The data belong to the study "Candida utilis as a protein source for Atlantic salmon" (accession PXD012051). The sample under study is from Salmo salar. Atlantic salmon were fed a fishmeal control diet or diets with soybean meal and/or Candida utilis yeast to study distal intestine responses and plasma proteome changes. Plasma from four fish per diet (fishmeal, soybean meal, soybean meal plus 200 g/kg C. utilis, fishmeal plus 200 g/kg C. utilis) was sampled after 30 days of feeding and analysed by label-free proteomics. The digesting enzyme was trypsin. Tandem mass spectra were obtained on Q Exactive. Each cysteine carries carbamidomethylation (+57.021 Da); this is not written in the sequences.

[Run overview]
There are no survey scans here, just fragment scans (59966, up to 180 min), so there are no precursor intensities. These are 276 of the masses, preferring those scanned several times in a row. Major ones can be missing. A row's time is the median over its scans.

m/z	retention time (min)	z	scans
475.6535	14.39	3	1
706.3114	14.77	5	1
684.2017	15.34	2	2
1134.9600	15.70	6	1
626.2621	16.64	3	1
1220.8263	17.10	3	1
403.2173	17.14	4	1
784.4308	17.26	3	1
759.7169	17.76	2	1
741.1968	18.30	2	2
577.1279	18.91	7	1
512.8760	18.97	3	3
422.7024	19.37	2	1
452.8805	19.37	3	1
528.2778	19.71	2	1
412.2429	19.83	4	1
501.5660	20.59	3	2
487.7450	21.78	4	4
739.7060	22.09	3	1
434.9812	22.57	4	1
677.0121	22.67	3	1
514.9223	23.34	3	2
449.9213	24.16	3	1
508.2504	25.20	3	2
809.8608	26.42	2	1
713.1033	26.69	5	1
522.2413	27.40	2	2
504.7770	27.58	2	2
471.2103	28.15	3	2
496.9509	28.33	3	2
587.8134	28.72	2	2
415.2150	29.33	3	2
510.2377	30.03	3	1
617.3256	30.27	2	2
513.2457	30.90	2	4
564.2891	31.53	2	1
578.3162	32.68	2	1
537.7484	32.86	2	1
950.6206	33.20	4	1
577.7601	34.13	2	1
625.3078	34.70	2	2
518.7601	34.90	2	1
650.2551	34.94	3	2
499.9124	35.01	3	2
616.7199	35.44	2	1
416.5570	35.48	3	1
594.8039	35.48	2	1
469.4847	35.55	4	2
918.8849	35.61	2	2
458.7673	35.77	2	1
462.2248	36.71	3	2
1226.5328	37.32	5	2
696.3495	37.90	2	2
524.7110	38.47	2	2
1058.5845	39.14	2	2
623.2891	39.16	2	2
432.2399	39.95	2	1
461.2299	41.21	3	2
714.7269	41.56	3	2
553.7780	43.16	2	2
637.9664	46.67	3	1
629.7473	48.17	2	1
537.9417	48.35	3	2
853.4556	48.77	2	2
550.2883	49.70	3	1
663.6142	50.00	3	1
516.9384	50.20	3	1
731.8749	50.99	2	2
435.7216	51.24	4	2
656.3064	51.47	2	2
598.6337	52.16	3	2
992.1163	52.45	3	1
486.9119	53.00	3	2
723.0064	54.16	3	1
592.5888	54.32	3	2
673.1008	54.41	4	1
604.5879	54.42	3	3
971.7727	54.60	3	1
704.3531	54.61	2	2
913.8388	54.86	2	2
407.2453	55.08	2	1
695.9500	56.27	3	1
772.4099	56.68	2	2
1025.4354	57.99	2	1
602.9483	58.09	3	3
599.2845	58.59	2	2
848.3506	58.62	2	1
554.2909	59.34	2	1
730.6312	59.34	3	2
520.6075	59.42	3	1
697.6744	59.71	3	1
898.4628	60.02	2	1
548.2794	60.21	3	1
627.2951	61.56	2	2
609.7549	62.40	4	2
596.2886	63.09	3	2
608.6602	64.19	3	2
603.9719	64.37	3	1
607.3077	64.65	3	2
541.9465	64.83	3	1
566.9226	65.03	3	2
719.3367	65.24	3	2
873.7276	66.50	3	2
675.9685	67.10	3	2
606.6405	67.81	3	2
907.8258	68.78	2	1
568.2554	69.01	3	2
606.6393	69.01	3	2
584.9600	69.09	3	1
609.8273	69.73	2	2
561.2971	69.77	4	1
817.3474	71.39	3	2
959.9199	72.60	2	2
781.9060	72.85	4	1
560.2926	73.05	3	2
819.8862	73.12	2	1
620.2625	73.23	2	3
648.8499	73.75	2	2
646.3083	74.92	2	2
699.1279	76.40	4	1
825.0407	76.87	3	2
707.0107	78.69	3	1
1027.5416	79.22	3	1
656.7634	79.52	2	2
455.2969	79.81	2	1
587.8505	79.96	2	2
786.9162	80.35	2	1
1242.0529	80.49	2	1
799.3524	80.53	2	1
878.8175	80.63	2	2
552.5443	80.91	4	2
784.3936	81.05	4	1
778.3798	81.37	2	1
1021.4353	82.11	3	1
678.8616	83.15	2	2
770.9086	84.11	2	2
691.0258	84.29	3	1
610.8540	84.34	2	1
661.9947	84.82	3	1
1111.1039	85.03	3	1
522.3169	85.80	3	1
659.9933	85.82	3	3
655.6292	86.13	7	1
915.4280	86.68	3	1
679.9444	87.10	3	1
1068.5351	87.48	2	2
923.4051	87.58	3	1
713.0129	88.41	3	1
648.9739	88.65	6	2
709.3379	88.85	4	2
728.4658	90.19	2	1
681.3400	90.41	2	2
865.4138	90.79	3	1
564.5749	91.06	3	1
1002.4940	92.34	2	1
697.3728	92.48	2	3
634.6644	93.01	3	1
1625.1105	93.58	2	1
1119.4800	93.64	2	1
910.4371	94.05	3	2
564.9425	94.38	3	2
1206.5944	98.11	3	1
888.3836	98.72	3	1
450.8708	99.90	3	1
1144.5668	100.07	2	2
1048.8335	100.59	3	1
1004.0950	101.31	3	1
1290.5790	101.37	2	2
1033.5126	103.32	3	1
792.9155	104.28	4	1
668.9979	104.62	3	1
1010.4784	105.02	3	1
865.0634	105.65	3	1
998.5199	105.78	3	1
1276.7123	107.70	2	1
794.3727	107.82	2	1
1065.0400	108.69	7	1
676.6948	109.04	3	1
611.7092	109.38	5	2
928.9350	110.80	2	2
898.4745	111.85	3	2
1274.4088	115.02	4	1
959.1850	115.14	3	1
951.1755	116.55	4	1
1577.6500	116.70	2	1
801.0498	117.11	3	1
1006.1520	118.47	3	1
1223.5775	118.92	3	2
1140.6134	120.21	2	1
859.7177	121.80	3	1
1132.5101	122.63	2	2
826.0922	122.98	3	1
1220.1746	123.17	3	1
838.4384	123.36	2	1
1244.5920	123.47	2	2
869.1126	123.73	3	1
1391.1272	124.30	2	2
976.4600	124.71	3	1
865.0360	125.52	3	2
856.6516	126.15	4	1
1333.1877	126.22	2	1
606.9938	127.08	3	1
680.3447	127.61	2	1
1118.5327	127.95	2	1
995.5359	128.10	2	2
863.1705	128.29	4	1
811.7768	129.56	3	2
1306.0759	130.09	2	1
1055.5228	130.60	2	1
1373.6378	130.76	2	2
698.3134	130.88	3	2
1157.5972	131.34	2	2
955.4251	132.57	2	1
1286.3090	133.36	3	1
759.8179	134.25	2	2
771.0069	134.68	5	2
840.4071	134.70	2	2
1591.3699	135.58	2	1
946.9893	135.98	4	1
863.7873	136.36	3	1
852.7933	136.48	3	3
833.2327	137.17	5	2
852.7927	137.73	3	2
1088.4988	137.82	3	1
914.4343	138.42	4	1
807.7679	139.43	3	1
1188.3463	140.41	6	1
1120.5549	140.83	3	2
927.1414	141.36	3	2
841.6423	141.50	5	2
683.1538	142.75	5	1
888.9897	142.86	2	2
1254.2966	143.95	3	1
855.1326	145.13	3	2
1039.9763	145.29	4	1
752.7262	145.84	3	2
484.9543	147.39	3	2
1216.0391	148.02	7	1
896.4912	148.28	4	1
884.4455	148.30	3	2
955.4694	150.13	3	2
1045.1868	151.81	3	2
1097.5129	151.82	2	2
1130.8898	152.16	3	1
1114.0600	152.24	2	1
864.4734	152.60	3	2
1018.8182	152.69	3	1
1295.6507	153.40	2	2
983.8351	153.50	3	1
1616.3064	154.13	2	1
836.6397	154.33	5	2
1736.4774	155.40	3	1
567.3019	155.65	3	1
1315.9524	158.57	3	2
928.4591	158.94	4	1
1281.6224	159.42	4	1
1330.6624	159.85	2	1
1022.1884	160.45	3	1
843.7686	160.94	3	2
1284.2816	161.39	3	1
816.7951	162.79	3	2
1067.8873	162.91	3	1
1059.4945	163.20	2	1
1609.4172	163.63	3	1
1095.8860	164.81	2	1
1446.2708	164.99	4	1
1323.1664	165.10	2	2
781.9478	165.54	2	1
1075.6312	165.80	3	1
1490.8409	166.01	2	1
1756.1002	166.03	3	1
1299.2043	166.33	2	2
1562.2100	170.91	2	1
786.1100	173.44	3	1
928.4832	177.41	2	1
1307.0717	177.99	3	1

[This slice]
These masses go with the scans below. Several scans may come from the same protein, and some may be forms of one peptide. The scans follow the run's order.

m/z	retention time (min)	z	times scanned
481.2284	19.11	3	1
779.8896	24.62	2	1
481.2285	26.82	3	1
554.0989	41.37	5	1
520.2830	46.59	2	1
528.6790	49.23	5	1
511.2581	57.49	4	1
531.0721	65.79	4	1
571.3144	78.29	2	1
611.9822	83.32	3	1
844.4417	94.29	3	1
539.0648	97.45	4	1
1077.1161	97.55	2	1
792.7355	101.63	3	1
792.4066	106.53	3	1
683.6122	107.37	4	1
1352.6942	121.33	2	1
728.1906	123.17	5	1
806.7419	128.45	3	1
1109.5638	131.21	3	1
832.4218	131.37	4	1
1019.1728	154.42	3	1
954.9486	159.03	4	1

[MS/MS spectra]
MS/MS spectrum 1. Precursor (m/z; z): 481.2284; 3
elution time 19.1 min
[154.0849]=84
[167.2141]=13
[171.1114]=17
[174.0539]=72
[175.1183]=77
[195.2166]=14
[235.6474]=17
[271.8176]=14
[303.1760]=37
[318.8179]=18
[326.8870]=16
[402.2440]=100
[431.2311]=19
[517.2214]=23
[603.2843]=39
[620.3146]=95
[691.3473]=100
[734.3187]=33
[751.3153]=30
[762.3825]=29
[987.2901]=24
Call: KEDGSYAAW[Dioxidation]VQR (confidence 0.90)
Source protein: Complement C3 (LOC106595495, A0A1S3QRL5)
What each peak is: y1 175.1183; y2 303.1760; y3 402.2440; b5 517.2214; y4-NH3 603.2843; y4 620.3146; y5 691.3473; b7 751.3153; y6 762.3825

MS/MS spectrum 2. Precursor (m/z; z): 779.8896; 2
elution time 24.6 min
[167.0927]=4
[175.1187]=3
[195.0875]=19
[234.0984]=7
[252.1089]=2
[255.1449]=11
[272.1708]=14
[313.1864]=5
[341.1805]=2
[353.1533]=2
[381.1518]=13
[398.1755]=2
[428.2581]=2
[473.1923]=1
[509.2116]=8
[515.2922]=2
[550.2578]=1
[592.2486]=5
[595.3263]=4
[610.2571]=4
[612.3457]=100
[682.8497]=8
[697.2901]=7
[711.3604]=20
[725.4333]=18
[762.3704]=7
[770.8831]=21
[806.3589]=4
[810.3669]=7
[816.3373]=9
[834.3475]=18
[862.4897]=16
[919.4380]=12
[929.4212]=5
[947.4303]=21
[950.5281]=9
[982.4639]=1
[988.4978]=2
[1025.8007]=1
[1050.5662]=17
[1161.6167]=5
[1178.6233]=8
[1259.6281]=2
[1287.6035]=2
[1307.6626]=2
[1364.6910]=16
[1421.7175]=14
Call: HGGEQTSHIPSGVPR (confidence 0.99)
Source protein: Complement C3 (LOC106595495, A0A1S3QRL5)
What each peak is: a2 167.0927; y1 175.1187; b2 195.0875; b3-H2O 234.0984; b3 252.1089; y2-NH3 255.1449; y2 272.1708; int PSGV 341.1805; a4 353.1533; b4 381.1518; y4 428.2581; b5 509.2116; y5 515.2922; b6-H2O 592.2486; b6 610.2571; y6 612.3457; y13(2+) 682.8497; b7 697.2901; y14(2+) 711.3604; y7 725.4333; prec-H2O(2+) 770.8831; b8-H2O 816.3373; b8 834.3475; y8 862.4897; a9 919.4380; b9-H2O 929.4212; b9 947.4303; y10 1050.5662; y11 1178.6233; b13 1287.6035; y12 1307.6626; y13 1364.6910; y14 1421.7175

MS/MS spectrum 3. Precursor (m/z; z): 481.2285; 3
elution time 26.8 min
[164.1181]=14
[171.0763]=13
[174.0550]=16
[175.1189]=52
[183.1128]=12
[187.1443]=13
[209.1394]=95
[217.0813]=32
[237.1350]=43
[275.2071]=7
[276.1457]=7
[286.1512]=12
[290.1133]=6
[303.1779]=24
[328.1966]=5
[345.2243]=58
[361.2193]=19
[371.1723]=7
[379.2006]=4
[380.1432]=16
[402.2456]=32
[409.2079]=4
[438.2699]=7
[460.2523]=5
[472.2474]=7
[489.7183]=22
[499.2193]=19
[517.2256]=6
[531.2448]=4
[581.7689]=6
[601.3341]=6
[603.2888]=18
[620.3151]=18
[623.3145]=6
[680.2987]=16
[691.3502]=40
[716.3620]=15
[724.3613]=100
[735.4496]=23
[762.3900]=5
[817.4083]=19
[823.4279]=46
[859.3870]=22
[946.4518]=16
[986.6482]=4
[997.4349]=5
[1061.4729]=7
The same precursor as scan 1, but 8 min later. Recurring here: scan 1's b5, y1, y2, y3, y4, y5 and y6.
Call: KEDGSYAAW[Dioxidation]VQR (confidence 0.90)
Source protein: Complement C3 (LOC106595495, A0A1S3QRL5)
What each peak is: y1 175.1189; y2-NH3 286.1512; y2 303.1779; y3 402.2456; b5-H2O 499.2193; b5 517.2256; y4-NH3 603.2888; y4 620.3151; y5 691.3502; y6 762.3900

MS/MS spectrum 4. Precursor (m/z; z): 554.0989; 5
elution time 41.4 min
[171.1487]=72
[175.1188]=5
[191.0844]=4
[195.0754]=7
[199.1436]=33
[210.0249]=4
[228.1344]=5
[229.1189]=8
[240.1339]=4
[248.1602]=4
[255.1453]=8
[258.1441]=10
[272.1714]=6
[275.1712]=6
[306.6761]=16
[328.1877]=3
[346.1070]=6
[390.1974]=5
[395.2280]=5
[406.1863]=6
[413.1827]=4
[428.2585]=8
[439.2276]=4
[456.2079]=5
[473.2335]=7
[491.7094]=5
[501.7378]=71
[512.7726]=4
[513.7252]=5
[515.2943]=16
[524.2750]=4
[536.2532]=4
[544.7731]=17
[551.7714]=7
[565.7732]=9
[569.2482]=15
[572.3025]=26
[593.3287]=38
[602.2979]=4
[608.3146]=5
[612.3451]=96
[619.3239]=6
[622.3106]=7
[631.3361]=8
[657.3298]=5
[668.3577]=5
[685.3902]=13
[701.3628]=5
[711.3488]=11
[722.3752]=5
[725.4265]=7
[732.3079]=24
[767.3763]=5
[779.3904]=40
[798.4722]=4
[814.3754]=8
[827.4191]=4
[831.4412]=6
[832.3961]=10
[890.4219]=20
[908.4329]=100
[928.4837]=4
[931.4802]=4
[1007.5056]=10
Relative to scan 2, this peptide measures about 1207.69 Da heavier. Recurring here: that scan's y1, y2, y4, y5, y6 and y7.
Call: KETNVLLNPAKHGGEQTSHIPSGVPR (confidence 0.90)
Source protein: Complement C3 (LOC106595495, A0A1S3QRL5)
What each peak is: y1 175.1188; b2-H2O 240.1339; y2-NH3 255.1453; b2 258.1441; y2 272.1714; y6(2+) 306.6761; y4 428.2585; int TSHI 439.2276; b4-NH3 456.2079; b4 473.2335; y5 515.2943; b5 572.3025; y6 612.3451; b6-NH3 668.3577; b6 685.3902; y7 725.4265; b7 798.4722
Probably mixed in: VVEGEPTFTK (2+, m/z 553.79): b2 199.1436; y2 248.1602; b3 328.1877; y3 395.2280; y5 593.3287; y6 722.3752; y7 779.3904; y8 908.4329; y9 1007.5056

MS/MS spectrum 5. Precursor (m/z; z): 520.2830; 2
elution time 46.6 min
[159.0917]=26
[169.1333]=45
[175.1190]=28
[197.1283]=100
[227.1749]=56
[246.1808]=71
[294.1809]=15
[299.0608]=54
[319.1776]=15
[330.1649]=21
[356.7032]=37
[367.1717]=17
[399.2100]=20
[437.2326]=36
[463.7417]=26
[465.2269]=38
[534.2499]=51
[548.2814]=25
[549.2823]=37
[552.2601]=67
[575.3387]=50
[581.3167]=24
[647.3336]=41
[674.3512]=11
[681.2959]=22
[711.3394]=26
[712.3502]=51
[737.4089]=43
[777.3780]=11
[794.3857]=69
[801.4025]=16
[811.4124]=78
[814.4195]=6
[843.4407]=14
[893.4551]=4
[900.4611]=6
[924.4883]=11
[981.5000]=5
Call: [Delta:H(2)C(2)]-LGMHSIEVK (confidence 0.90)
Source protein: Complement C3 (LOC106595495, A0A1S3QRL5)
What each peak is: a2 169.1333; b2 197.1283; y2 246.1808; int SIE 330.1649; y6(2+) 356.7032; a4 437.2326; b4 465.2269; b5-H2O 534.2499; b5 552.2601; y5 575.3387; b6-H2O 647.3336; b7 794.3857; y7 843.4407; b8 893.4551; y8 900.4611

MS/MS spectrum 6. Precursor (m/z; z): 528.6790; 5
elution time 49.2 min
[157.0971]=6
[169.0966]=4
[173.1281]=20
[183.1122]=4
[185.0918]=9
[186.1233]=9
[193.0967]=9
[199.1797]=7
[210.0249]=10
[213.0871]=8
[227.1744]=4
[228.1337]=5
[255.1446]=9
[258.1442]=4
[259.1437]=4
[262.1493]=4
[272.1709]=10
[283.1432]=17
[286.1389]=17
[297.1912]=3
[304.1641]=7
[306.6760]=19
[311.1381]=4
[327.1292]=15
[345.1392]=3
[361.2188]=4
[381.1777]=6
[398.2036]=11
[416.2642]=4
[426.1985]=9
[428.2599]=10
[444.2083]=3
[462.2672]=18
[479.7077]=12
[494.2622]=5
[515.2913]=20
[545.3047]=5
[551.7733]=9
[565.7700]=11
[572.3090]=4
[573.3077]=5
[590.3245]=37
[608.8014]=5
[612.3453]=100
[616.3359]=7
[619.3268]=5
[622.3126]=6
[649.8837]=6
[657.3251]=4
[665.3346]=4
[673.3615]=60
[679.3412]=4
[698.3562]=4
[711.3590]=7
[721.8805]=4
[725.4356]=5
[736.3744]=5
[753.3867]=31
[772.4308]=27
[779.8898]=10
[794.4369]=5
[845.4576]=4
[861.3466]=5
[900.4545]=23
Call: ETNVLLNPAKHGGEQTSHIPSGVPR picked at isotope +1 (confidence 0.75) / ETNVLLN[Deamidated]PAKHGGEQTSHIPSGVPR (confidence 0.15)
Source protein: Complement C3 (LOC106595495, A0A1S3QRL5)
What each peak is (best match): y3(2+) 186.1233; b2-H2O 213.0871; y2-NH3 255.1446; y2 272.1709; int PAK 297.1912; y6(2+) 306.6760; b3-H2O 327.1292; b3 345.1392; b4-H2O 426.1985; y4 428.2599; b4 444.2083; y5 515.2913; y6 612.3453; y14(2+) 711.3590; y7 725.4356; y15(2+) 779.8898; y8-NH3 845.4576

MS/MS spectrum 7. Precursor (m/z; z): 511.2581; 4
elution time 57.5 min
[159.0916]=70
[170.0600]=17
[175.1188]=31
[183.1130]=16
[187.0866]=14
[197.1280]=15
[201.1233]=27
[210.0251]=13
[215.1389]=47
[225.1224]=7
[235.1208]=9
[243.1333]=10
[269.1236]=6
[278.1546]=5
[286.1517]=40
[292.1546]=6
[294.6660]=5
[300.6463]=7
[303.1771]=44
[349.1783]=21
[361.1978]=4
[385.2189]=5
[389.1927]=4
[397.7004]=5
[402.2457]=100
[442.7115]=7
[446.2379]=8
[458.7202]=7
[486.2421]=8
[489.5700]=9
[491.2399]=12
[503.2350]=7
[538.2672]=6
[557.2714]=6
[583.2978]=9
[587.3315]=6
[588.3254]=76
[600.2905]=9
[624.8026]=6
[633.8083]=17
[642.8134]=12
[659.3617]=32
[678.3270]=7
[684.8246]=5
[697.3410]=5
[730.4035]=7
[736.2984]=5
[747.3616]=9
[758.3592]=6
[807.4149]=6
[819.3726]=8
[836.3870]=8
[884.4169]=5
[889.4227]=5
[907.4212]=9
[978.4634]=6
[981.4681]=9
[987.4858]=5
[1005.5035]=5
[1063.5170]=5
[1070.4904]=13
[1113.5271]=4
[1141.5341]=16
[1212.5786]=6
Against scan 3, the neutral mass is about 600.34 Da heavier. Recurring here: scan 3's y1, y2 and y3.
Call: ELAYRKEDGSYAAWVQR (confidence 0.99)
Source protein: Complement C3 (LOC106595495, A0A1S3QRL5)
What each peak is: immonium W 159.0916; y1 175.1188; a2 215.1389; b2-H2O 225.1224; b2 243.1333; y2-NH3 286.1517; y4(2+) 294.6660; y2 303.1771; y3-NH3 385.2189; y3 402.2457; y4 588.3254; y5 659.3617; y6 730.4035; b8-H2O 987.4858; b8 1005.5035

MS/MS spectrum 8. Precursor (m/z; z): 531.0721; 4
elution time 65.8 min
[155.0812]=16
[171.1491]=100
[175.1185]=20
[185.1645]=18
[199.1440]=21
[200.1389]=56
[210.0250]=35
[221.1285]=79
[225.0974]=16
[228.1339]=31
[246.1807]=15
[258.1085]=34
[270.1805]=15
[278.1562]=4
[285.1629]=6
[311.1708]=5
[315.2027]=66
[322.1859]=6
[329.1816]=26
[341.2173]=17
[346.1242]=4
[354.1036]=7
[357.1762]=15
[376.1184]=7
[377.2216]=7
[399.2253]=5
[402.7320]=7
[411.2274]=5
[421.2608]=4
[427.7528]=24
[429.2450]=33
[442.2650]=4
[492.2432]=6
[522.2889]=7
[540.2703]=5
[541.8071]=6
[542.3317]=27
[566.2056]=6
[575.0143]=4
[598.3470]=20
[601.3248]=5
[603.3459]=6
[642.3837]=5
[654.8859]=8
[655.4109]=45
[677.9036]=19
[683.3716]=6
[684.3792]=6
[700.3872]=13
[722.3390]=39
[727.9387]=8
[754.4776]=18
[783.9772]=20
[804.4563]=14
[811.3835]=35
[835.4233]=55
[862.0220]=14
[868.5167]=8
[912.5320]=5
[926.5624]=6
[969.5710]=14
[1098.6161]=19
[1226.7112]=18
Call: VVAEGVLVKKETNVLLNPAK (confidence 0.99)
Source protein: Complement C3 (LOC106595495, A0A1S3QRL5)
What each peak is: a2 171.1491; b2 199.1440; y2-H2O 200.1389; int AEG 258.1085; b3 270.1805; y3 315.2027; int VAEG 357.1762; b4 399.2253; y4 429.2450; y5 542.3317; y16(3+) 575.0143; y6 655.4109; y12(2+) 677.9036; y7 754.4776; y14(2+) 783.9772; y16(2+) 862.0220; y8 868.5167; y17(2+) 926.5624; y9 969.5710; y10 1098.6161; y11 1226.7112
Probably mixed in: NLITEDVMK (2+, m/z 531.78): b2 228.1339; b3 341.2173; y3 377.2216; b4 442.2650; y6 722.3390; y7 835.4233

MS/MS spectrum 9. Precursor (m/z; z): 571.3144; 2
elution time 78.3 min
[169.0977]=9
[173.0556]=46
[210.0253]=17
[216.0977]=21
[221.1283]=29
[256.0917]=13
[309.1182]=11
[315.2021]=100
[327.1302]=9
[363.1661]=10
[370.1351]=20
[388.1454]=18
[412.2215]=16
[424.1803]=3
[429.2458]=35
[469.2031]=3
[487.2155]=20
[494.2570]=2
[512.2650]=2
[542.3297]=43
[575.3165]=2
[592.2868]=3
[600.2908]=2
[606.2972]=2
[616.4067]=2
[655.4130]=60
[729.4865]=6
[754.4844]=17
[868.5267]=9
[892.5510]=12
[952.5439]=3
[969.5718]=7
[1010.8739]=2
Relative to scan 8, this peptide measures about 979.65 Da lighter. The peaks in common include that scan's y3, y4, y5, y6, y7, y8 and y9.
Call: [Carbamyl]-ETNVLLNPAK (confidence 0.90)
Source protein: Complement C3 (LOC106595495, A0A1S3QRL5)
What each peak is: int PA 169.0977; b1 173.0556; int TN 216.0977; b2-H2O 256.0917; y3 315.2021; b3-H2O 370.1351; b3 388.1454; y4-NH3 412.2215; y4 429.2458; b4-H2O 469.2031; b4 487.2155; y5 542.3297; y6 655.4130; y7 754.4844; y8 868.5267; y9-NH3 952.5439; y9 969.5718

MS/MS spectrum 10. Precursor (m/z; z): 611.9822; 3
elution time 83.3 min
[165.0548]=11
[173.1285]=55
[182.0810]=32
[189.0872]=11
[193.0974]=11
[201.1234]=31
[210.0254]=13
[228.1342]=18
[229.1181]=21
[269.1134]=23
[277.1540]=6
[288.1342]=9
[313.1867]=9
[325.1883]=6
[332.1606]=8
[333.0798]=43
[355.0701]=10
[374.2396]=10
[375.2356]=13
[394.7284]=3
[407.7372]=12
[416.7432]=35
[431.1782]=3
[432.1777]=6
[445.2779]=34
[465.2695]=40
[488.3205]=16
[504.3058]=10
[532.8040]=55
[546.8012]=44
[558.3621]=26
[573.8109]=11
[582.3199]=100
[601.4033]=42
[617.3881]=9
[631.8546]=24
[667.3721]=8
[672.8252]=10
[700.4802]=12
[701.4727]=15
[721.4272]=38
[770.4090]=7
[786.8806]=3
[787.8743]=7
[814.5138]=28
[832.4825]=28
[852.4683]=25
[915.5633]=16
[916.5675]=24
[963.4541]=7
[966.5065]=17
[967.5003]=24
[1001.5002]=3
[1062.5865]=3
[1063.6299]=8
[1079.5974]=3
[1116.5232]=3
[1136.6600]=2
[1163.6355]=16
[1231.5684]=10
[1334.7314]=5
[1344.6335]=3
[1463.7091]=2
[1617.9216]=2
Call: RLPHLTNPYAVAMTSY (confidence 0.99)
Source protein: Complement C3 (LOC106595495, A0A1S3QRL5)
What each peak is: y1 182.0810; y2 269.1134; int PYA 332.1606; b7-H2O(2+) 407.7372; b7(2+) 416.7432; b8(2+) 465.2695; b4 504.3058; b9(2+) 546.8012; b10-NH3(2+) 573.8109; b10(2+) 582.3199; b5 617.3881; b11(2+) 631.8546; b12(2+) 667.3721; b7 832.4825; b10 1163.6355

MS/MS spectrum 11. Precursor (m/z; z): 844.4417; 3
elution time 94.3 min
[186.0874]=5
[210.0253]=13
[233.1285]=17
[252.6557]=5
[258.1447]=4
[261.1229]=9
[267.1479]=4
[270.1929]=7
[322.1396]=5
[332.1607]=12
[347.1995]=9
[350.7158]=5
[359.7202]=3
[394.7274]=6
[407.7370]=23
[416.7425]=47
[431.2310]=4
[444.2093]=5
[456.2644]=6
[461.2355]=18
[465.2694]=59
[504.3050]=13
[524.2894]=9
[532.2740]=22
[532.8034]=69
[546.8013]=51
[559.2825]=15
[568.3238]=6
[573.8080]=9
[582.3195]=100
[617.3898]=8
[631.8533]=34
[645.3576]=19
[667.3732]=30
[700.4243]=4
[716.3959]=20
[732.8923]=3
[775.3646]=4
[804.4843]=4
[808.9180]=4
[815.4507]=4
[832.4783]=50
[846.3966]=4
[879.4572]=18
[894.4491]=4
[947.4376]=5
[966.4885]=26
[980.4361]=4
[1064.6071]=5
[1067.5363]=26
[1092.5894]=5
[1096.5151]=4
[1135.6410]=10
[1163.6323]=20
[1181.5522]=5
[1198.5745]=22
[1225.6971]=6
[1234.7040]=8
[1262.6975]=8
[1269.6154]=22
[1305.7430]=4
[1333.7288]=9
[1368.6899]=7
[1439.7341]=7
Against scan 10, the neutral mass is about 697.38 Da heavier. Recurring here: scan 10's b7, b7(2+), b8(2+), b9(2+), b10, b10(2+), b11(2+) and b12(2+). Moved by the same mass: scan 10's y1 to 879.4572 (y8 here), y2 to 966.4885 (y9 here).
Call: RLPHLTNPYAVAMTSYALANAEK (confidence 0.99)
Source protein: Complement C3 (LOC106595495, A0A1S3QRL5)
What each peak is: int AN 186.0874; int PY-CO 233.1285; b4(2+) 252.6557; y2-H2O 258.1447; int PY 261.1229; b2 270.1929; int SYA 322.1396; int PYA 332.1607; b6-H2O(2+) 350.7158; b6(2+) 359.7202; b7-H2O(2+) 407.7370; b7(2+) 416.7425; y8-H2O(2+) 431.2310; y4-NH3 444.2093; b8-H2O(2+) 456.2644; y4 461.2355; b8(2+) 465.2694; b4 504.3050; y5 532.2740; b9(2+) 546.8013; b10-NH3(2+) 573.8080; b10(2+) 582.3195; b5 617.3898; b11(2+) 631.8533; y6 645.3576; b12(2+) 667.3732; b6-H2O 700.4243; y7 716.3959; b13(2+) 732.8923; a7 804.4843; b7-NH3 815.4507; b7 832.4783; y8 879.4572; y9 966.4885; a9 1064.6071; y10 1067.5363; b9 1092.5894; a10 1135.6410; b10 1163.6323; y11-NH3 1181.5522; y11 1198.5745; a11 1234.7040; b11 1262.6975; y12 1269.6154; a12 1305.7430; b12 1333.7288; y13 1368.6899

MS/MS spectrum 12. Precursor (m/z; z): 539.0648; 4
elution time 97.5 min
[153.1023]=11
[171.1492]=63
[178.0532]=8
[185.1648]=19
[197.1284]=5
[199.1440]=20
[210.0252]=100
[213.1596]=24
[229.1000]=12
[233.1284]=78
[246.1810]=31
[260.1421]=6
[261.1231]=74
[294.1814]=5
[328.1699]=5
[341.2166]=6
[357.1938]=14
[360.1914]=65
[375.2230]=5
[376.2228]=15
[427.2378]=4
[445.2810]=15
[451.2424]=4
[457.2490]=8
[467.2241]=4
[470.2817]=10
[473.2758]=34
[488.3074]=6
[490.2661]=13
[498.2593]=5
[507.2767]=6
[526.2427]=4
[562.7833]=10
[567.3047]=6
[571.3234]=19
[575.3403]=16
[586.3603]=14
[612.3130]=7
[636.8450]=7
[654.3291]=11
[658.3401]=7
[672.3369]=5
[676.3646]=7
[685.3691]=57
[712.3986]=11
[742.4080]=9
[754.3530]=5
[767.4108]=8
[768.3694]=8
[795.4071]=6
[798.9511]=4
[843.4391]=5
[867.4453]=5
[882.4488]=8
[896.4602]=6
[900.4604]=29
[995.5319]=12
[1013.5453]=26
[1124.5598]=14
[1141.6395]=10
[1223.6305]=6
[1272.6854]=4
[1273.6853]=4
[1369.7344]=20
Against scan 5, this peptide measures about 1113.68 Da heavier. Shared peaks include scan 5's y2, y5, y7 and y8.
Call: VVPYVIIPMKLGMHSIEVK (confidence 0.90)
Source protein: Complement C3 (LOC106595495, A0A1S3QRL5)
What each peak is: a2 171.1492; b2 199.1440; y2 246.1810; int PMK 357.1938; int VPY 360.1914; y3 375.2230; int YVI 376.2228; y12(3+) 457.2490; int HSIE 467.2241; int IPMK 470.2817; int PYVI 473.2758; y4 488.3074; y9(2+) 507.2767; y10(2+) 571.3234; y5 575.3403; int PYVII 586.3603; y11(2+) 636.8450; int PMKLGM 658.3401; y12-H2O(2+) 676.3646; y12(2+) 685.3691; y6 712.3986; y7 843.4391; y8-H2O 882.4488; y8 900.4604; y9-H2O 995.5319; y9 1013.5453; y10 1141.6395; y11 1272.6854; y11 13C 1273.6853; y12 1369.7344

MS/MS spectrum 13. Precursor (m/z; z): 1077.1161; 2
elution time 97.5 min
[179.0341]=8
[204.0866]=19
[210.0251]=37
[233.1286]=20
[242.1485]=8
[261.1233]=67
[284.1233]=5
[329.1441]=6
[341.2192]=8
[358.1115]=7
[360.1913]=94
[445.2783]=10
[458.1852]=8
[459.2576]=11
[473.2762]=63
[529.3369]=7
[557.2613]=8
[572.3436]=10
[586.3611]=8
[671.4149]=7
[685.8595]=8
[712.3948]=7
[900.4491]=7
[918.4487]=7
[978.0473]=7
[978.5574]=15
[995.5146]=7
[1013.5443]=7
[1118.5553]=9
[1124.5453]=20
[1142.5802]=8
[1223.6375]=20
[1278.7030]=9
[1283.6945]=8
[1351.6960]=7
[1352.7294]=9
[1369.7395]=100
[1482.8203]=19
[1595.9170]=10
Same neutral mass as scan 12, in a different charge state and at about the same time. The peaks in common include that scan's y6, y8, y9 and y12.
Call: VVPYVIIPMKLGMHSIEVK (confidence 0.90)
Source protein: Complement C3 (LOC106595495, A0A1S3QRL5)
What each peak is: int VPY 360.1913; b4 459.2576; int PYVI 473.2762; int PYVII 586.3611; b6 671.4149; y6 712.3948; y8 900.4491; y17(2+) 978.0473; y17(2+) 13C 978.5574; y9-H2O 995.5146; y9 1013.5443; y12-H2O 1351.6960; y12-NH3 1352.7294; y12 1369.7395; y13 1482.8203; y14 1595.9170

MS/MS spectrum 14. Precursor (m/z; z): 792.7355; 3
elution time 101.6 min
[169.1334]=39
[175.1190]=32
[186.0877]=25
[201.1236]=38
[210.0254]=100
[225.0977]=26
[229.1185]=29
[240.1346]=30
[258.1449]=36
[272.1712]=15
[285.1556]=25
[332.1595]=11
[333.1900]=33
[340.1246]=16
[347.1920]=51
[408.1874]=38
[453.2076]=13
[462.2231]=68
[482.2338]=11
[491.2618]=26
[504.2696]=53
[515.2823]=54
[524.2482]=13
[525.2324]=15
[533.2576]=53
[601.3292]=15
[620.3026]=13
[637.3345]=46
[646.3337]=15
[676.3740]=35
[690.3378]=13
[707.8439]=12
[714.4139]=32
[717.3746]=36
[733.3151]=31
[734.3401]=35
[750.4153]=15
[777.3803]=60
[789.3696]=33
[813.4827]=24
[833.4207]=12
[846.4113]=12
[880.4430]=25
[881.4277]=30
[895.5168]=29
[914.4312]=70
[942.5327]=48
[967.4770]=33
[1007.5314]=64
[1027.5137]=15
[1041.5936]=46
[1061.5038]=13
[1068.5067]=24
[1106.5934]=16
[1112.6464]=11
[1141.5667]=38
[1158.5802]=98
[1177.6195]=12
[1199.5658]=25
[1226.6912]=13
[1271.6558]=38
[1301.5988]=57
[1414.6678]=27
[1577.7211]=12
Call: LPHLTNPYAVAMTSYALAN[Deamidated]AEK (confidence 0.99)
Source protein: Complement C3 (LOC106595495, A0A1S3QRL5)
What each peak is: y2-H2O 258.1449; int PYA 332.1595; y3 347.1920; y4 462.2231; b9(2+) 504.2696; y5 533.2576; y6 646.3337; b6 676.3740; y7 717.3746; y8 880.4430; y9 967.4770; b9 1007.5314; y10 1068.5067; b10 1106.5934; b11 1177.6195; y11 1199.5658

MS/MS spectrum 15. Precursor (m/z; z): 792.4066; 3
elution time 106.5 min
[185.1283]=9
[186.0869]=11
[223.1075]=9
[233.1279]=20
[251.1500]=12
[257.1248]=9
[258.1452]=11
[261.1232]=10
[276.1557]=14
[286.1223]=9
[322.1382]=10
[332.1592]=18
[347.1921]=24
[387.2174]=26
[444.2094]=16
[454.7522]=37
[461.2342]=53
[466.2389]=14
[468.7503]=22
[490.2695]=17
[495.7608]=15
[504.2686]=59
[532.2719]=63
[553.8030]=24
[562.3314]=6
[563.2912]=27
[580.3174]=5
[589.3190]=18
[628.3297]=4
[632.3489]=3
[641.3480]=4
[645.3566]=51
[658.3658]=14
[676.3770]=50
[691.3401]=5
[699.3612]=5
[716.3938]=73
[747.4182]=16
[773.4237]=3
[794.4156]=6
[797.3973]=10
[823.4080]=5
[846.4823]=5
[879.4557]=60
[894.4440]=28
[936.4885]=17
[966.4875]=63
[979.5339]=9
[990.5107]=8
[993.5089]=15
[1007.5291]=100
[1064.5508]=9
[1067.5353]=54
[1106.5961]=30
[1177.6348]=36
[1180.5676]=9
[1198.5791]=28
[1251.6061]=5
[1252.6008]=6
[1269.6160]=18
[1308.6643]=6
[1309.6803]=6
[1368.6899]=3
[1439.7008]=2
Against scan 14, this peptide measures about 0.99 Da lighter. The peaks in common include that scan's b6, b9, b9(2+), b10, b11 and y3. Shifted by that mass: scan 14's y4 to 461.2342, y5 to 532.2719, y6 to 645.3566, y7 to 716.3938, y8 to 879.4557.
Call: LPHLTNPYAVAMTSYALANAEK (confidence 0.98)
Source protein: Complement C3 (LOC106595495, A0A1S3QRL5)
What each peak is: int AL 185.1283; int AN 186.0869; int PY-CO 233.1279; int HL 251.1500; int ANA 257.1248; y2-H2O 258.1452; int PY 261.1232; y2 276.1557; int SYA 322.1382; int PYA 332.1592; y3 347.1921; b7(2+) 387.2174; y4-NH3 444.2094; y4 461.2342; int HLTN 466.2389; b8(2+) 468.7503; b9-NH3(2+) 495.7608; b9(2+) 504.2686; y5 532.2719; b10(2+) 553.8030; b5 562.3314; int PHLTN 563.2912; b11-H2O(2+) 580.3174; b11(2+) 589.3190; y6-NH3 628.3297; y6 645.3566; b6-H2O 658.3658; b6 676.3770; y7-NH3 699.3612; y7 716.3938; b7 773.4237; y8 879.4557; b8 936.4885; y9 966.4875; a9 979.5339; b9-NH3 990.5107; b9 1007.5291; y10 1067.5353; b10 1106.5961; b11 1177.6348; y11-H2O 1180.5676; y11 1198.5791; y12-H2O 1251.6061; y12-H2O 13C 1252.6008; y12 1269.6160; b12 1308.6643; y13 1368.6899

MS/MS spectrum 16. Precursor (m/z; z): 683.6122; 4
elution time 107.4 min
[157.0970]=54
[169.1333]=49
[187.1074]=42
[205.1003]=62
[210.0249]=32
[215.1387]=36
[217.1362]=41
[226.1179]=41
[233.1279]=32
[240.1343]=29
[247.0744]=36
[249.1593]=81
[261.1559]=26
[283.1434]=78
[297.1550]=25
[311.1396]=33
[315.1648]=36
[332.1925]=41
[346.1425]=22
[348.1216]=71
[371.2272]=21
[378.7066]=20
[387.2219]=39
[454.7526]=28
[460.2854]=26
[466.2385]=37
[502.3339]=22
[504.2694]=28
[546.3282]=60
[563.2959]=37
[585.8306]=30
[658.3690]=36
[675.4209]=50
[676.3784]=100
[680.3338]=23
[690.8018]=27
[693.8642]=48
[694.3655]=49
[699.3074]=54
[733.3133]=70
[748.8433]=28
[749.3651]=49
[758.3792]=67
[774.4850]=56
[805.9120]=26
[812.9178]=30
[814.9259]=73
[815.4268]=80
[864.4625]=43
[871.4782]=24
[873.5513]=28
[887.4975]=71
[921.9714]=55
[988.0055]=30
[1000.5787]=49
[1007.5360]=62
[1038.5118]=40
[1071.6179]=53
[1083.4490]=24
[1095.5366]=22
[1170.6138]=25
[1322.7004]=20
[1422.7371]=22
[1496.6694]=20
Call: LPHLTNPYAVAMTSYALANAEKLNK picked at isotope +1 (confidence 0.90)
Source protein: Complement C3 (LOC106595495, A0A1S3QRL5)
What each peak is: y2 261.1559; int EKL 371.2272; b7-NH3(2+) 378.7066; b7(2+) 387.2219; int HLTN 466.2385; y4 502.3339; b9(2+) 504.2694; int PHLTN 563.2959; b6-H2O 658.3690; b6 676.3784; y15(2+) 812.9178; y8 887.4975; y9 1000.5787; b9 1007.5360; y10 1071.6179

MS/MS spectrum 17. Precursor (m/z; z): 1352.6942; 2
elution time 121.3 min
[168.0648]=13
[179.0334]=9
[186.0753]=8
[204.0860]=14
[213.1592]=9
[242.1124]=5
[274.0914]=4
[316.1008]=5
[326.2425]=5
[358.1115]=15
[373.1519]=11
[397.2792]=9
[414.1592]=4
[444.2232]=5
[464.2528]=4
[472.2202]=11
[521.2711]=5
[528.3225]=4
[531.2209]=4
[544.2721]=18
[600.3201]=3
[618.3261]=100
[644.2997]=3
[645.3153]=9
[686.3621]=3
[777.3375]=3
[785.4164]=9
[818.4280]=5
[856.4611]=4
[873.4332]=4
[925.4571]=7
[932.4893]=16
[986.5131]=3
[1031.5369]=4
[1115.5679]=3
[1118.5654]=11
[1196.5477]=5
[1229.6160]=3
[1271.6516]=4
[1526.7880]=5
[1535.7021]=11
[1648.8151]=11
Call: VLIAMQEASLLCEQSVNSLPGSMVK (confidence 0.99)
Source protein: Complement C3 (LOC106595495, A0A1S3QRL5)
What each peak is: b2 213.1592; int PGS 242.1124; b3 326.2425; int PGSM 373.1519; b4 397.2792; int IAMQ 444.2232; y4 464.2528; int PGSMV 472.2202; y5 521.2711; b5 528.3225; int LCEQ 531.2209; y6-H2O 600.3201; y6 618.3261; b7 785.4164; y8 818.4280; b8 856.4611; y9 932.4893; y10 1031.5369; y11 1118.5654; y12-NH3 1229.6160; y14 1535.7021; y15 1648.8151

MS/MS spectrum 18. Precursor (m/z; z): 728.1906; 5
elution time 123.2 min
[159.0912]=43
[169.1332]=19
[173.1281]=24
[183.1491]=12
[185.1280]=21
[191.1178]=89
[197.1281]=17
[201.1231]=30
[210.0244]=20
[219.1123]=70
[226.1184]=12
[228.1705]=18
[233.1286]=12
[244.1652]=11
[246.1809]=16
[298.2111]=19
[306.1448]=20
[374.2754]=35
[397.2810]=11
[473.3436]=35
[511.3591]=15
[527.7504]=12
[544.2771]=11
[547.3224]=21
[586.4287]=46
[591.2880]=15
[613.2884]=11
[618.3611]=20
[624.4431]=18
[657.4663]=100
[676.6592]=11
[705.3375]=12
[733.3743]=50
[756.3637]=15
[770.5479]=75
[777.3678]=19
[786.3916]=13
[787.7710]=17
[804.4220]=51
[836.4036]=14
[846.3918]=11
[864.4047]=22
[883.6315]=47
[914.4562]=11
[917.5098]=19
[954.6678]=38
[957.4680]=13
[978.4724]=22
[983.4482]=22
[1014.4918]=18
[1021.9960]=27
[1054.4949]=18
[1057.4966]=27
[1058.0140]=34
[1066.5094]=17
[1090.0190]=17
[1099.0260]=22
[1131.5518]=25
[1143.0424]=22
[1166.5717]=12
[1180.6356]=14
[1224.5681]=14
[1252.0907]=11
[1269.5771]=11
Call: FASPQLDHWPVPGGHQYTLEATSYALLALVKVK (confidence 0.90)
Source protein: Complement C3 (LOC106595495, A0A1S3QRL5)
What each peak is: immonium W 159.0912; int PV-CO 169.1332; int AL 185.1280; a2 191.1178; int PV 197.1281; b2 219.1123; int PQ 226.1184; y2-H2O 228.1705; y2 246.1809; int ALL 298.2111; b3 306.1448; y3 374.2754; int LALV 397.2810; y4 473.3436; y5 586.4287; int PQLDH 591.2880; y6 657.4663; y7 770.5479; int PQLDHW 777.3678; y8 883.6315; y9 954.6678; b19-NH3(2+) 1058.0140; b19(2+) 1066.5094; b23-NH3(2+) 1252.0907

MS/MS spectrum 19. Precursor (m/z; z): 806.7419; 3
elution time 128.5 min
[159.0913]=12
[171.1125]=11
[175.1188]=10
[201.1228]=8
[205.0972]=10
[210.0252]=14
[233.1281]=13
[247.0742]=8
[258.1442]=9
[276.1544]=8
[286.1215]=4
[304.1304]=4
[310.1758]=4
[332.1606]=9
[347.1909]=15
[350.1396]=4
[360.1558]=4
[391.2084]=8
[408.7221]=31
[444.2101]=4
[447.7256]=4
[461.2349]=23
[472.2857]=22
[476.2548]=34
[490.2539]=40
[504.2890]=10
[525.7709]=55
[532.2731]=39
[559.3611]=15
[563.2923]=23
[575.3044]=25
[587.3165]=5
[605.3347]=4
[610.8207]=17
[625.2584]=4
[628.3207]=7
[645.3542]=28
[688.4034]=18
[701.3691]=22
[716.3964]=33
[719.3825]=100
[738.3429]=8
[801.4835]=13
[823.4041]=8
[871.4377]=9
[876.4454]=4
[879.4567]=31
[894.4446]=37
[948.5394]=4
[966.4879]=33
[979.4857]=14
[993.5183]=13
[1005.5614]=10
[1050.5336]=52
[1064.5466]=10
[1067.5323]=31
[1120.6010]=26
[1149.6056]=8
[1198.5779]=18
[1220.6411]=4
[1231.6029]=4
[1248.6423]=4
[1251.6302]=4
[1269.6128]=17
Compared with scan 15, the neutral mass is about 43.01 Da heavier. Recurring here: that scan's y5, y6, y7, y8, y9, y10, y11 and y12. Moved by the same mass, divided by the ion's charge: scan 15's b5 to 605.3347, b6 to 719.3825, b7(2+) to 408.7221, b8 to 979.4857, b8(2+) to 490.2539.
Call: [Carbamyl]-LPHLTNPYAVAMTSYALANAEK (confidence 0.80)
Source protein: Complement C3 (LOC106595495, A0A1S3QRL5), if the peptide is right
What each peak is: int AV 171.1125; y2-H2O 258.1442; y2 276.1544; int AMT-H2O 286.1215; int AMT 304.1304; int PYA 332.1606; y3 347.1909; b3 391.2084; b7(2+) 408.7221; y4-NH3 444.2101; y4 461.2349; b8(2+) 490.2539; b4 504.2890; b9(2+) 525.7709; y5 532.2731; int PHLTN 563.2923; b10(2+) 575.3044; b5 605.3347; b11(2+) 610.8207; y6-NH3 628.3207; y6 645.3542; b6-H2O 701.3691; y7 716.3964; b6 719.3825; y8 879.4567; y9 966.4879; b8 979.4857; b9 1050.5336; y10 1067.5323; b10 1149.6056; y11 1198.5779; b11 1220.6411; y12 1269.6128

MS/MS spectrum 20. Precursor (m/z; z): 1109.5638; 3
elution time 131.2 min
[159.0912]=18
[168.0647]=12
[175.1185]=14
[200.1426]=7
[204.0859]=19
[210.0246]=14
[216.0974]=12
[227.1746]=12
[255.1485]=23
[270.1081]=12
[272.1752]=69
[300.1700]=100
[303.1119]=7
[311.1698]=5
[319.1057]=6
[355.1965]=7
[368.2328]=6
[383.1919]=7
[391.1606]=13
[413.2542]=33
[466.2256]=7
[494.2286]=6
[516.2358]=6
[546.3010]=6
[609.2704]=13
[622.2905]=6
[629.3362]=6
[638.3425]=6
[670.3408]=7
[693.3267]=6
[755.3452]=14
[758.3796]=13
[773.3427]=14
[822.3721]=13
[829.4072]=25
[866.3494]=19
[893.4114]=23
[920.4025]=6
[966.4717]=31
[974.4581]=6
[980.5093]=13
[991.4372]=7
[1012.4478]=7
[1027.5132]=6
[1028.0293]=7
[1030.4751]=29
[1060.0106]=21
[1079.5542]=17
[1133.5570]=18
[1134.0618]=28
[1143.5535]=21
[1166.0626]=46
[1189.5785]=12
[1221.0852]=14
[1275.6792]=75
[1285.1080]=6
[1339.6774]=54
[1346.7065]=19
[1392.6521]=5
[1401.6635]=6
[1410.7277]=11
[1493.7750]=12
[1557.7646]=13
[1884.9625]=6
Call: WLILNTQQPDGIFNEFAPVIHAEM[Oxidation]TGNVR (confidence 0.90)
Source protein: Complement C3 (LOC106595495, A0A1S3QRL5)
What each peak is: immonium W 159.0912; y1 175.1185; int NT 216.0974; int LI 227.1746; int PDG 270.1081; a2 272.1752; b2 300.1700; int PDGI 383.1919; int FNE 391.1606; b3 413.2542; y5 546.3010; y6-CH4SO 629.3362; y12-CH4SO(2+) 638.3425; y12(2+) 670.3408; y6 693.3267; y7-CH4SO 758.3796; y7 822.3721; y8 893.4114; y9-CH4SO 966.4717; y17(2+) 974.4581; b8-NH3 980.5093; y9-H2O 1012.4478; y9 1030.4751; y10-CH4SO 1079.5542; y10 1143.5535; y22-NH3(2+) 1221.0852; y12-CH4SO 1275.6792; y23-NH3(2+) 1285.1080; y12 1339.6774; y13-CH4SO 1346.7065; y25-NH3(2+) 1392.6521; y13 1410.7277; y14-CH4SO 1493.7750; y14 1557.7646

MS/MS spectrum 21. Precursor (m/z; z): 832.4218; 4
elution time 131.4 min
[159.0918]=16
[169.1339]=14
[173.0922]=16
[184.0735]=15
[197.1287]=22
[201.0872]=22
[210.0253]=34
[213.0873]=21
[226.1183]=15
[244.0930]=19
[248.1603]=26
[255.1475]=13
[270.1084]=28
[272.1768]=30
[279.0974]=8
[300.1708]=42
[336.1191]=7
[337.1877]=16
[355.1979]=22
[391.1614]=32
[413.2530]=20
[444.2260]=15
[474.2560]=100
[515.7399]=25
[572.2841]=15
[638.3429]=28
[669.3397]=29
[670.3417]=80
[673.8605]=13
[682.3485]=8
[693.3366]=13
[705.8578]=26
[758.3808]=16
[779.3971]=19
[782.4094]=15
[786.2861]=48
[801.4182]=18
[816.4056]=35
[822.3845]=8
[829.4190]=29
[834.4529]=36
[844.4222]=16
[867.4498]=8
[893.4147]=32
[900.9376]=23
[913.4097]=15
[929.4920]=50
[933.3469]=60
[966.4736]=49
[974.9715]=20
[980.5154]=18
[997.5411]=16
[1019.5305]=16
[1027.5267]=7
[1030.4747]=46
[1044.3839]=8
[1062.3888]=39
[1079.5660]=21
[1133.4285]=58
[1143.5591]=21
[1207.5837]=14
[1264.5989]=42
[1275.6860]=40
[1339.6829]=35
The same neutral mass as scan 20, in a different charge state and at about the same time. Shared peaks include that scan's b3, y6, y7, y8, y9, y10, y12 and y12(2+).
Call: WLILNTQQPDGIFNEFAPVIHAEM[Oxidation]TGNVR (confidence 0.90)
Source protein: Complement C3 (LOC106595495, A0A1S3QRL5)
What each peak is: immonium W 159.0918; int PDG 270.1084; a2 272.1768; b2 300.1708; int FNE 391.1614; b3 413.2530; y9(2+) 515.7399; y10(2+) 572.2841; y12-CH4SO(2+) 638.3429; y12(2+) 670.3417; y13-CH4SO(2+) 673.8605; y6 693.3366; y13(2+) 705.8578; y7-CH4SO 758.3808; y14(2+) 779.3971; y7 822.3845; y8-CH4SO 829.4190; y8 893.4147; y16(2+) 900.9376; y9-CH4SO 966.4736; b8-NH3 980.5154; b8 997.5411; y9 1030.4747; y10-CH4SO 1079.5660; y10 1143.5591; y12-CH4SO 1275.6860; y12 1339.6829

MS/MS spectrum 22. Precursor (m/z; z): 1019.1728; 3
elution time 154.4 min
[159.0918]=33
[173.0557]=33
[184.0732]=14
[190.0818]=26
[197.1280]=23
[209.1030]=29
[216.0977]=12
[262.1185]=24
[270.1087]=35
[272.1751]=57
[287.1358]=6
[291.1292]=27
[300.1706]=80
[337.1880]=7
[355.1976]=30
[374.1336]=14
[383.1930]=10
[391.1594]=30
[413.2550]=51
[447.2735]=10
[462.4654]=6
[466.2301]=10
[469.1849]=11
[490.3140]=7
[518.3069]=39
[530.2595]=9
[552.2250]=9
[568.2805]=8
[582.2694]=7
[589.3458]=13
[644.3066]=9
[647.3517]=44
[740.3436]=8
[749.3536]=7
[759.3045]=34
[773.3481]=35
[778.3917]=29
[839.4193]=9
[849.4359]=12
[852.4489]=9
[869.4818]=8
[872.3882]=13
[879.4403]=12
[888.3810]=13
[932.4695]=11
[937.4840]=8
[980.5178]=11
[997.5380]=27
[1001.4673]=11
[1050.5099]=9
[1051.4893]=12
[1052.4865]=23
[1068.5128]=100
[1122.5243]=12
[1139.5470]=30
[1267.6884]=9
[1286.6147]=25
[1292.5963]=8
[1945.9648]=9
Relative to scan 21, this peptide measures about 271.16 Da lighter. The peaks in common include scan 21's b2, b3 and b8. Shifted by that mass: scan 21's y9 to 759.3045 (y7 here), y10 to 872.3882 (y8 here), y12 to 1068.5128 (y10 here).
Call: WLILNTQQPDGIFNEFAPVIHAEMTGN (confidence 0.90)
Source protein: Complement C3 (LOC106595495, A0A1S3QRL5)
What each peak is: immonium W 159.0918; y2-NH3 173.0557; y2 190.0818; int PV 197.1280; int HA 209.1030; int NT 216.0977; int FN 262.1185; int PDG 270.1087; a2 272.1751; y3 291.1292; b2 300.1706; int PDGI 383.1930; int FNE 391.1594; b3 413.2550; int HAEM 469.1849; int PVIHA 518.3069; int PDGIF 530.2595; int PVIHAE 647.3517; y7 759.3045; b7-NH3 852.4489; b7 869.4818; y8 872.3882; b8-NH3 980.5178; b8 997.5380; y10-H2O 1050.5099; y10-NH3 1051.4893; y10 1068.5128; y11-NH3 1122.5243; y11 1139.5470; y12 1286.6147

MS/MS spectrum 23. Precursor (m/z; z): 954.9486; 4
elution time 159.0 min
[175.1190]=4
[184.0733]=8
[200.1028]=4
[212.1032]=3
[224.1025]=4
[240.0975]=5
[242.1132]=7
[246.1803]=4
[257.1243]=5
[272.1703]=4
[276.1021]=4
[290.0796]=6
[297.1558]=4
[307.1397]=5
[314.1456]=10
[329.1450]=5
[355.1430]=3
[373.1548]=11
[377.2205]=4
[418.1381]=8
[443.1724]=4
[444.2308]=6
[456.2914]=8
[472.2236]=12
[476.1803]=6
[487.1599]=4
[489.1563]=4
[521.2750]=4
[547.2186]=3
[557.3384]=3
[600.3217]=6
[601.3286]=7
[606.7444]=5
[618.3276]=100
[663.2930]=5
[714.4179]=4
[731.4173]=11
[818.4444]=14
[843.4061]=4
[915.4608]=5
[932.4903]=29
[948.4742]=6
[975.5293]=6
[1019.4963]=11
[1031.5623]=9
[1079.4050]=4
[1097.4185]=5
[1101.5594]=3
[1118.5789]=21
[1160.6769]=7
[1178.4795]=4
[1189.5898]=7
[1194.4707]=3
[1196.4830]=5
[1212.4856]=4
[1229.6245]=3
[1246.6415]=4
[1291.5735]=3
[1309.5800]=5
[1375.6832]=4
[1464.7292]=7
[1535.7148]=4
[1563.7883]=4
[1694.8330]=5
Against scan 17, the neutral mass is about 1112.39 Da heavier. Recurring here: that scan's y5, y6, y8, y9, y11 and y14.
Call: GSDNDASMTAFVLIAM[Oxidation]QEASLLCEQSVNSLPGSMVK (confidence 0.85)
Source protein: Complement C3 (LOC106595495, A0A1S3QRL5)
What each peak is: int PGS-H2O 224.1025; int PGS 242.1132; y2 246.1803; int M[Oxidation]Q 276.1021; int CE 290.0796; int QEA 329.1450; int PGSM 373.1548; y3 377.2205; int CEQ 418.1381; int PGSMV 472.2236; int AM[Oxidation]QE 476.1803; b5 489.1563; y5 521.2750; y6-H2O 600.3217; y6 618.3276; y7 731.4173; y8 818.4444; y9-NH3 915.4608; y9 932.4903; y10 1031.5623; b11-H2O 1079.4050; b11 1097.4185; y11-NH3 1101.5594; y11 1118.5789; b12-H2O 1178.4795; b12 1196.4830; y12-NH3 1229.6245; y12 1246.6415; b13-H2O 1291.5735; b13 1309.5800; y13 1375.6832; y14 1535.7148

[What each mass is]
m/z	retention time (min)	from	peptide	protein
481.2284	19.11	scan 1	KEDGSYAAW[Dioxidation]VQR	Complement C3 (A0A1S3QRL5)
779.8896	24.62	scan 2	HGGEQTSHIPSGVPR	Complement C3 (A0A1S3QRL5)
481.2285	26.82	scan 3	KEDGSYAAW[Dioxidation]VQR	Complement C3 (A0A1S3QRL5)
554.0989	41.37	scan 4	KETNVLLNPAKHGGEQTSHIPSGVPR	Complement C3 (A0A1S3QRL5)
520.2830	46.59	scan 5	[Delta:H(2)C(2)]-LGMHSIEVK	Complement C3 (A0A1S3QRL5)
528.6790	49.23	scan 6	ETNVLLNPAKHGGEQTSHIPSGVPR picked at isotope +1 (uncertain)	Complement C3 (A0A1S3QRL5)
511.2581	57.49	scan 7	ELAYRKEDGSYAAWVQR	Complement C3 (A0A1S3QRL5)
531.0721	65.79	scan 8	VVAEGVLVKKETNVLLNPAK	Complement C3 (A0A1S3QRL5)
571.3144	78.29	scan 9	[Carbamyl]-ETNVLLNPAK	Complement C3 (A0A1S3QRL5)
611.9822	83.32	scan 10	RLPHLTNPYAVAMTSY	Complement C3 (A0A1S3QRL5)
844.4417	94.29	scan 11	RLPHLTNPYAVAMTSYALANAEK	Complement C3 (A0A1S3QRL5)
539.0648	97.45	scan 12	VVPYVIIPMKLGMHSIEVK	Complement C3 (A0A1S3QRL5)
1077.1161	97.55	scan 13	VVPYVIIPMKLGMHSIEVK	Complement C3 (A0A1S3QRL5)
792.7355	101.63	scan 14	LPHLTNPYAVAMTSYALAN[Deamidated]AEK	Complement C3 (A0A1S3QRL5)
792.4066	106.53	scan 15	LPHLTNPYAVAMTSYALANAEK	Complement C3 (A0A1S3QRL5)
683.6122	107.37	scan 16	LPHLTNPYAVAMTSYALANAEKLNK picked at isotope +1	Complement C3 (A0A1S3QRL5)
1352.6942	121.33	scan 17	VLIAMQEASLLCEQSVNSLPGSMVK	Complement C3 (A0A1S3QRL5)
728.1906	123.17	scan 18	FASPQLDHWPVPGGHQYTLEATSYALLALVKVK	Complement C3 (A0A1S3QRL5)
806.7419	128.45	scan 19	[Carbamyl]-LPHLTNPYAVAMTSYALANAEK (uncertain)	Complement C3 (A0A1S3QRL5), if the peptide is right
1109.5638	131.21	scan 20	WLILNTQQPDGIFNEFAPVIHAEM[Oxidation]TGNVR	Complement C3 (A0A1S3QRL5)
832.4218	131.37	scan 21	WLILNTQQPDGIFNEFAPVIHAEM[Oxidation]TGNVR	Complement C3 (A0A1S3QRL5)
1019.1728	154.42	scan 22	WLILNTQQPDGIFNEFAPVIHAEMTGN	Complement C3 (A0A1S3QRL5)
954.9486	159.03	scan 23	GSDNDASMTAFVLIAM[Oxidation]QEASLLCEQSVNSLPGSMVK	Complement C3 (A0A1S3QRL5)

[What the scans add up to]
- Scans 1, 2, 3, 4, 5, 6, 7, 8, 9, 10, 11, 12, 13, 14, 15, 16, 17, 18, 20, 21, 22 and 23: 18 peptides of Complement C3 (LOC106595495, A0A1S3QRL5). These scans cover residues 899-917, 935-969, 1058-1074, 1108-1172, 1180-1205 and 1211-1243 of its 1664 residues. Scan 19 may belong here too.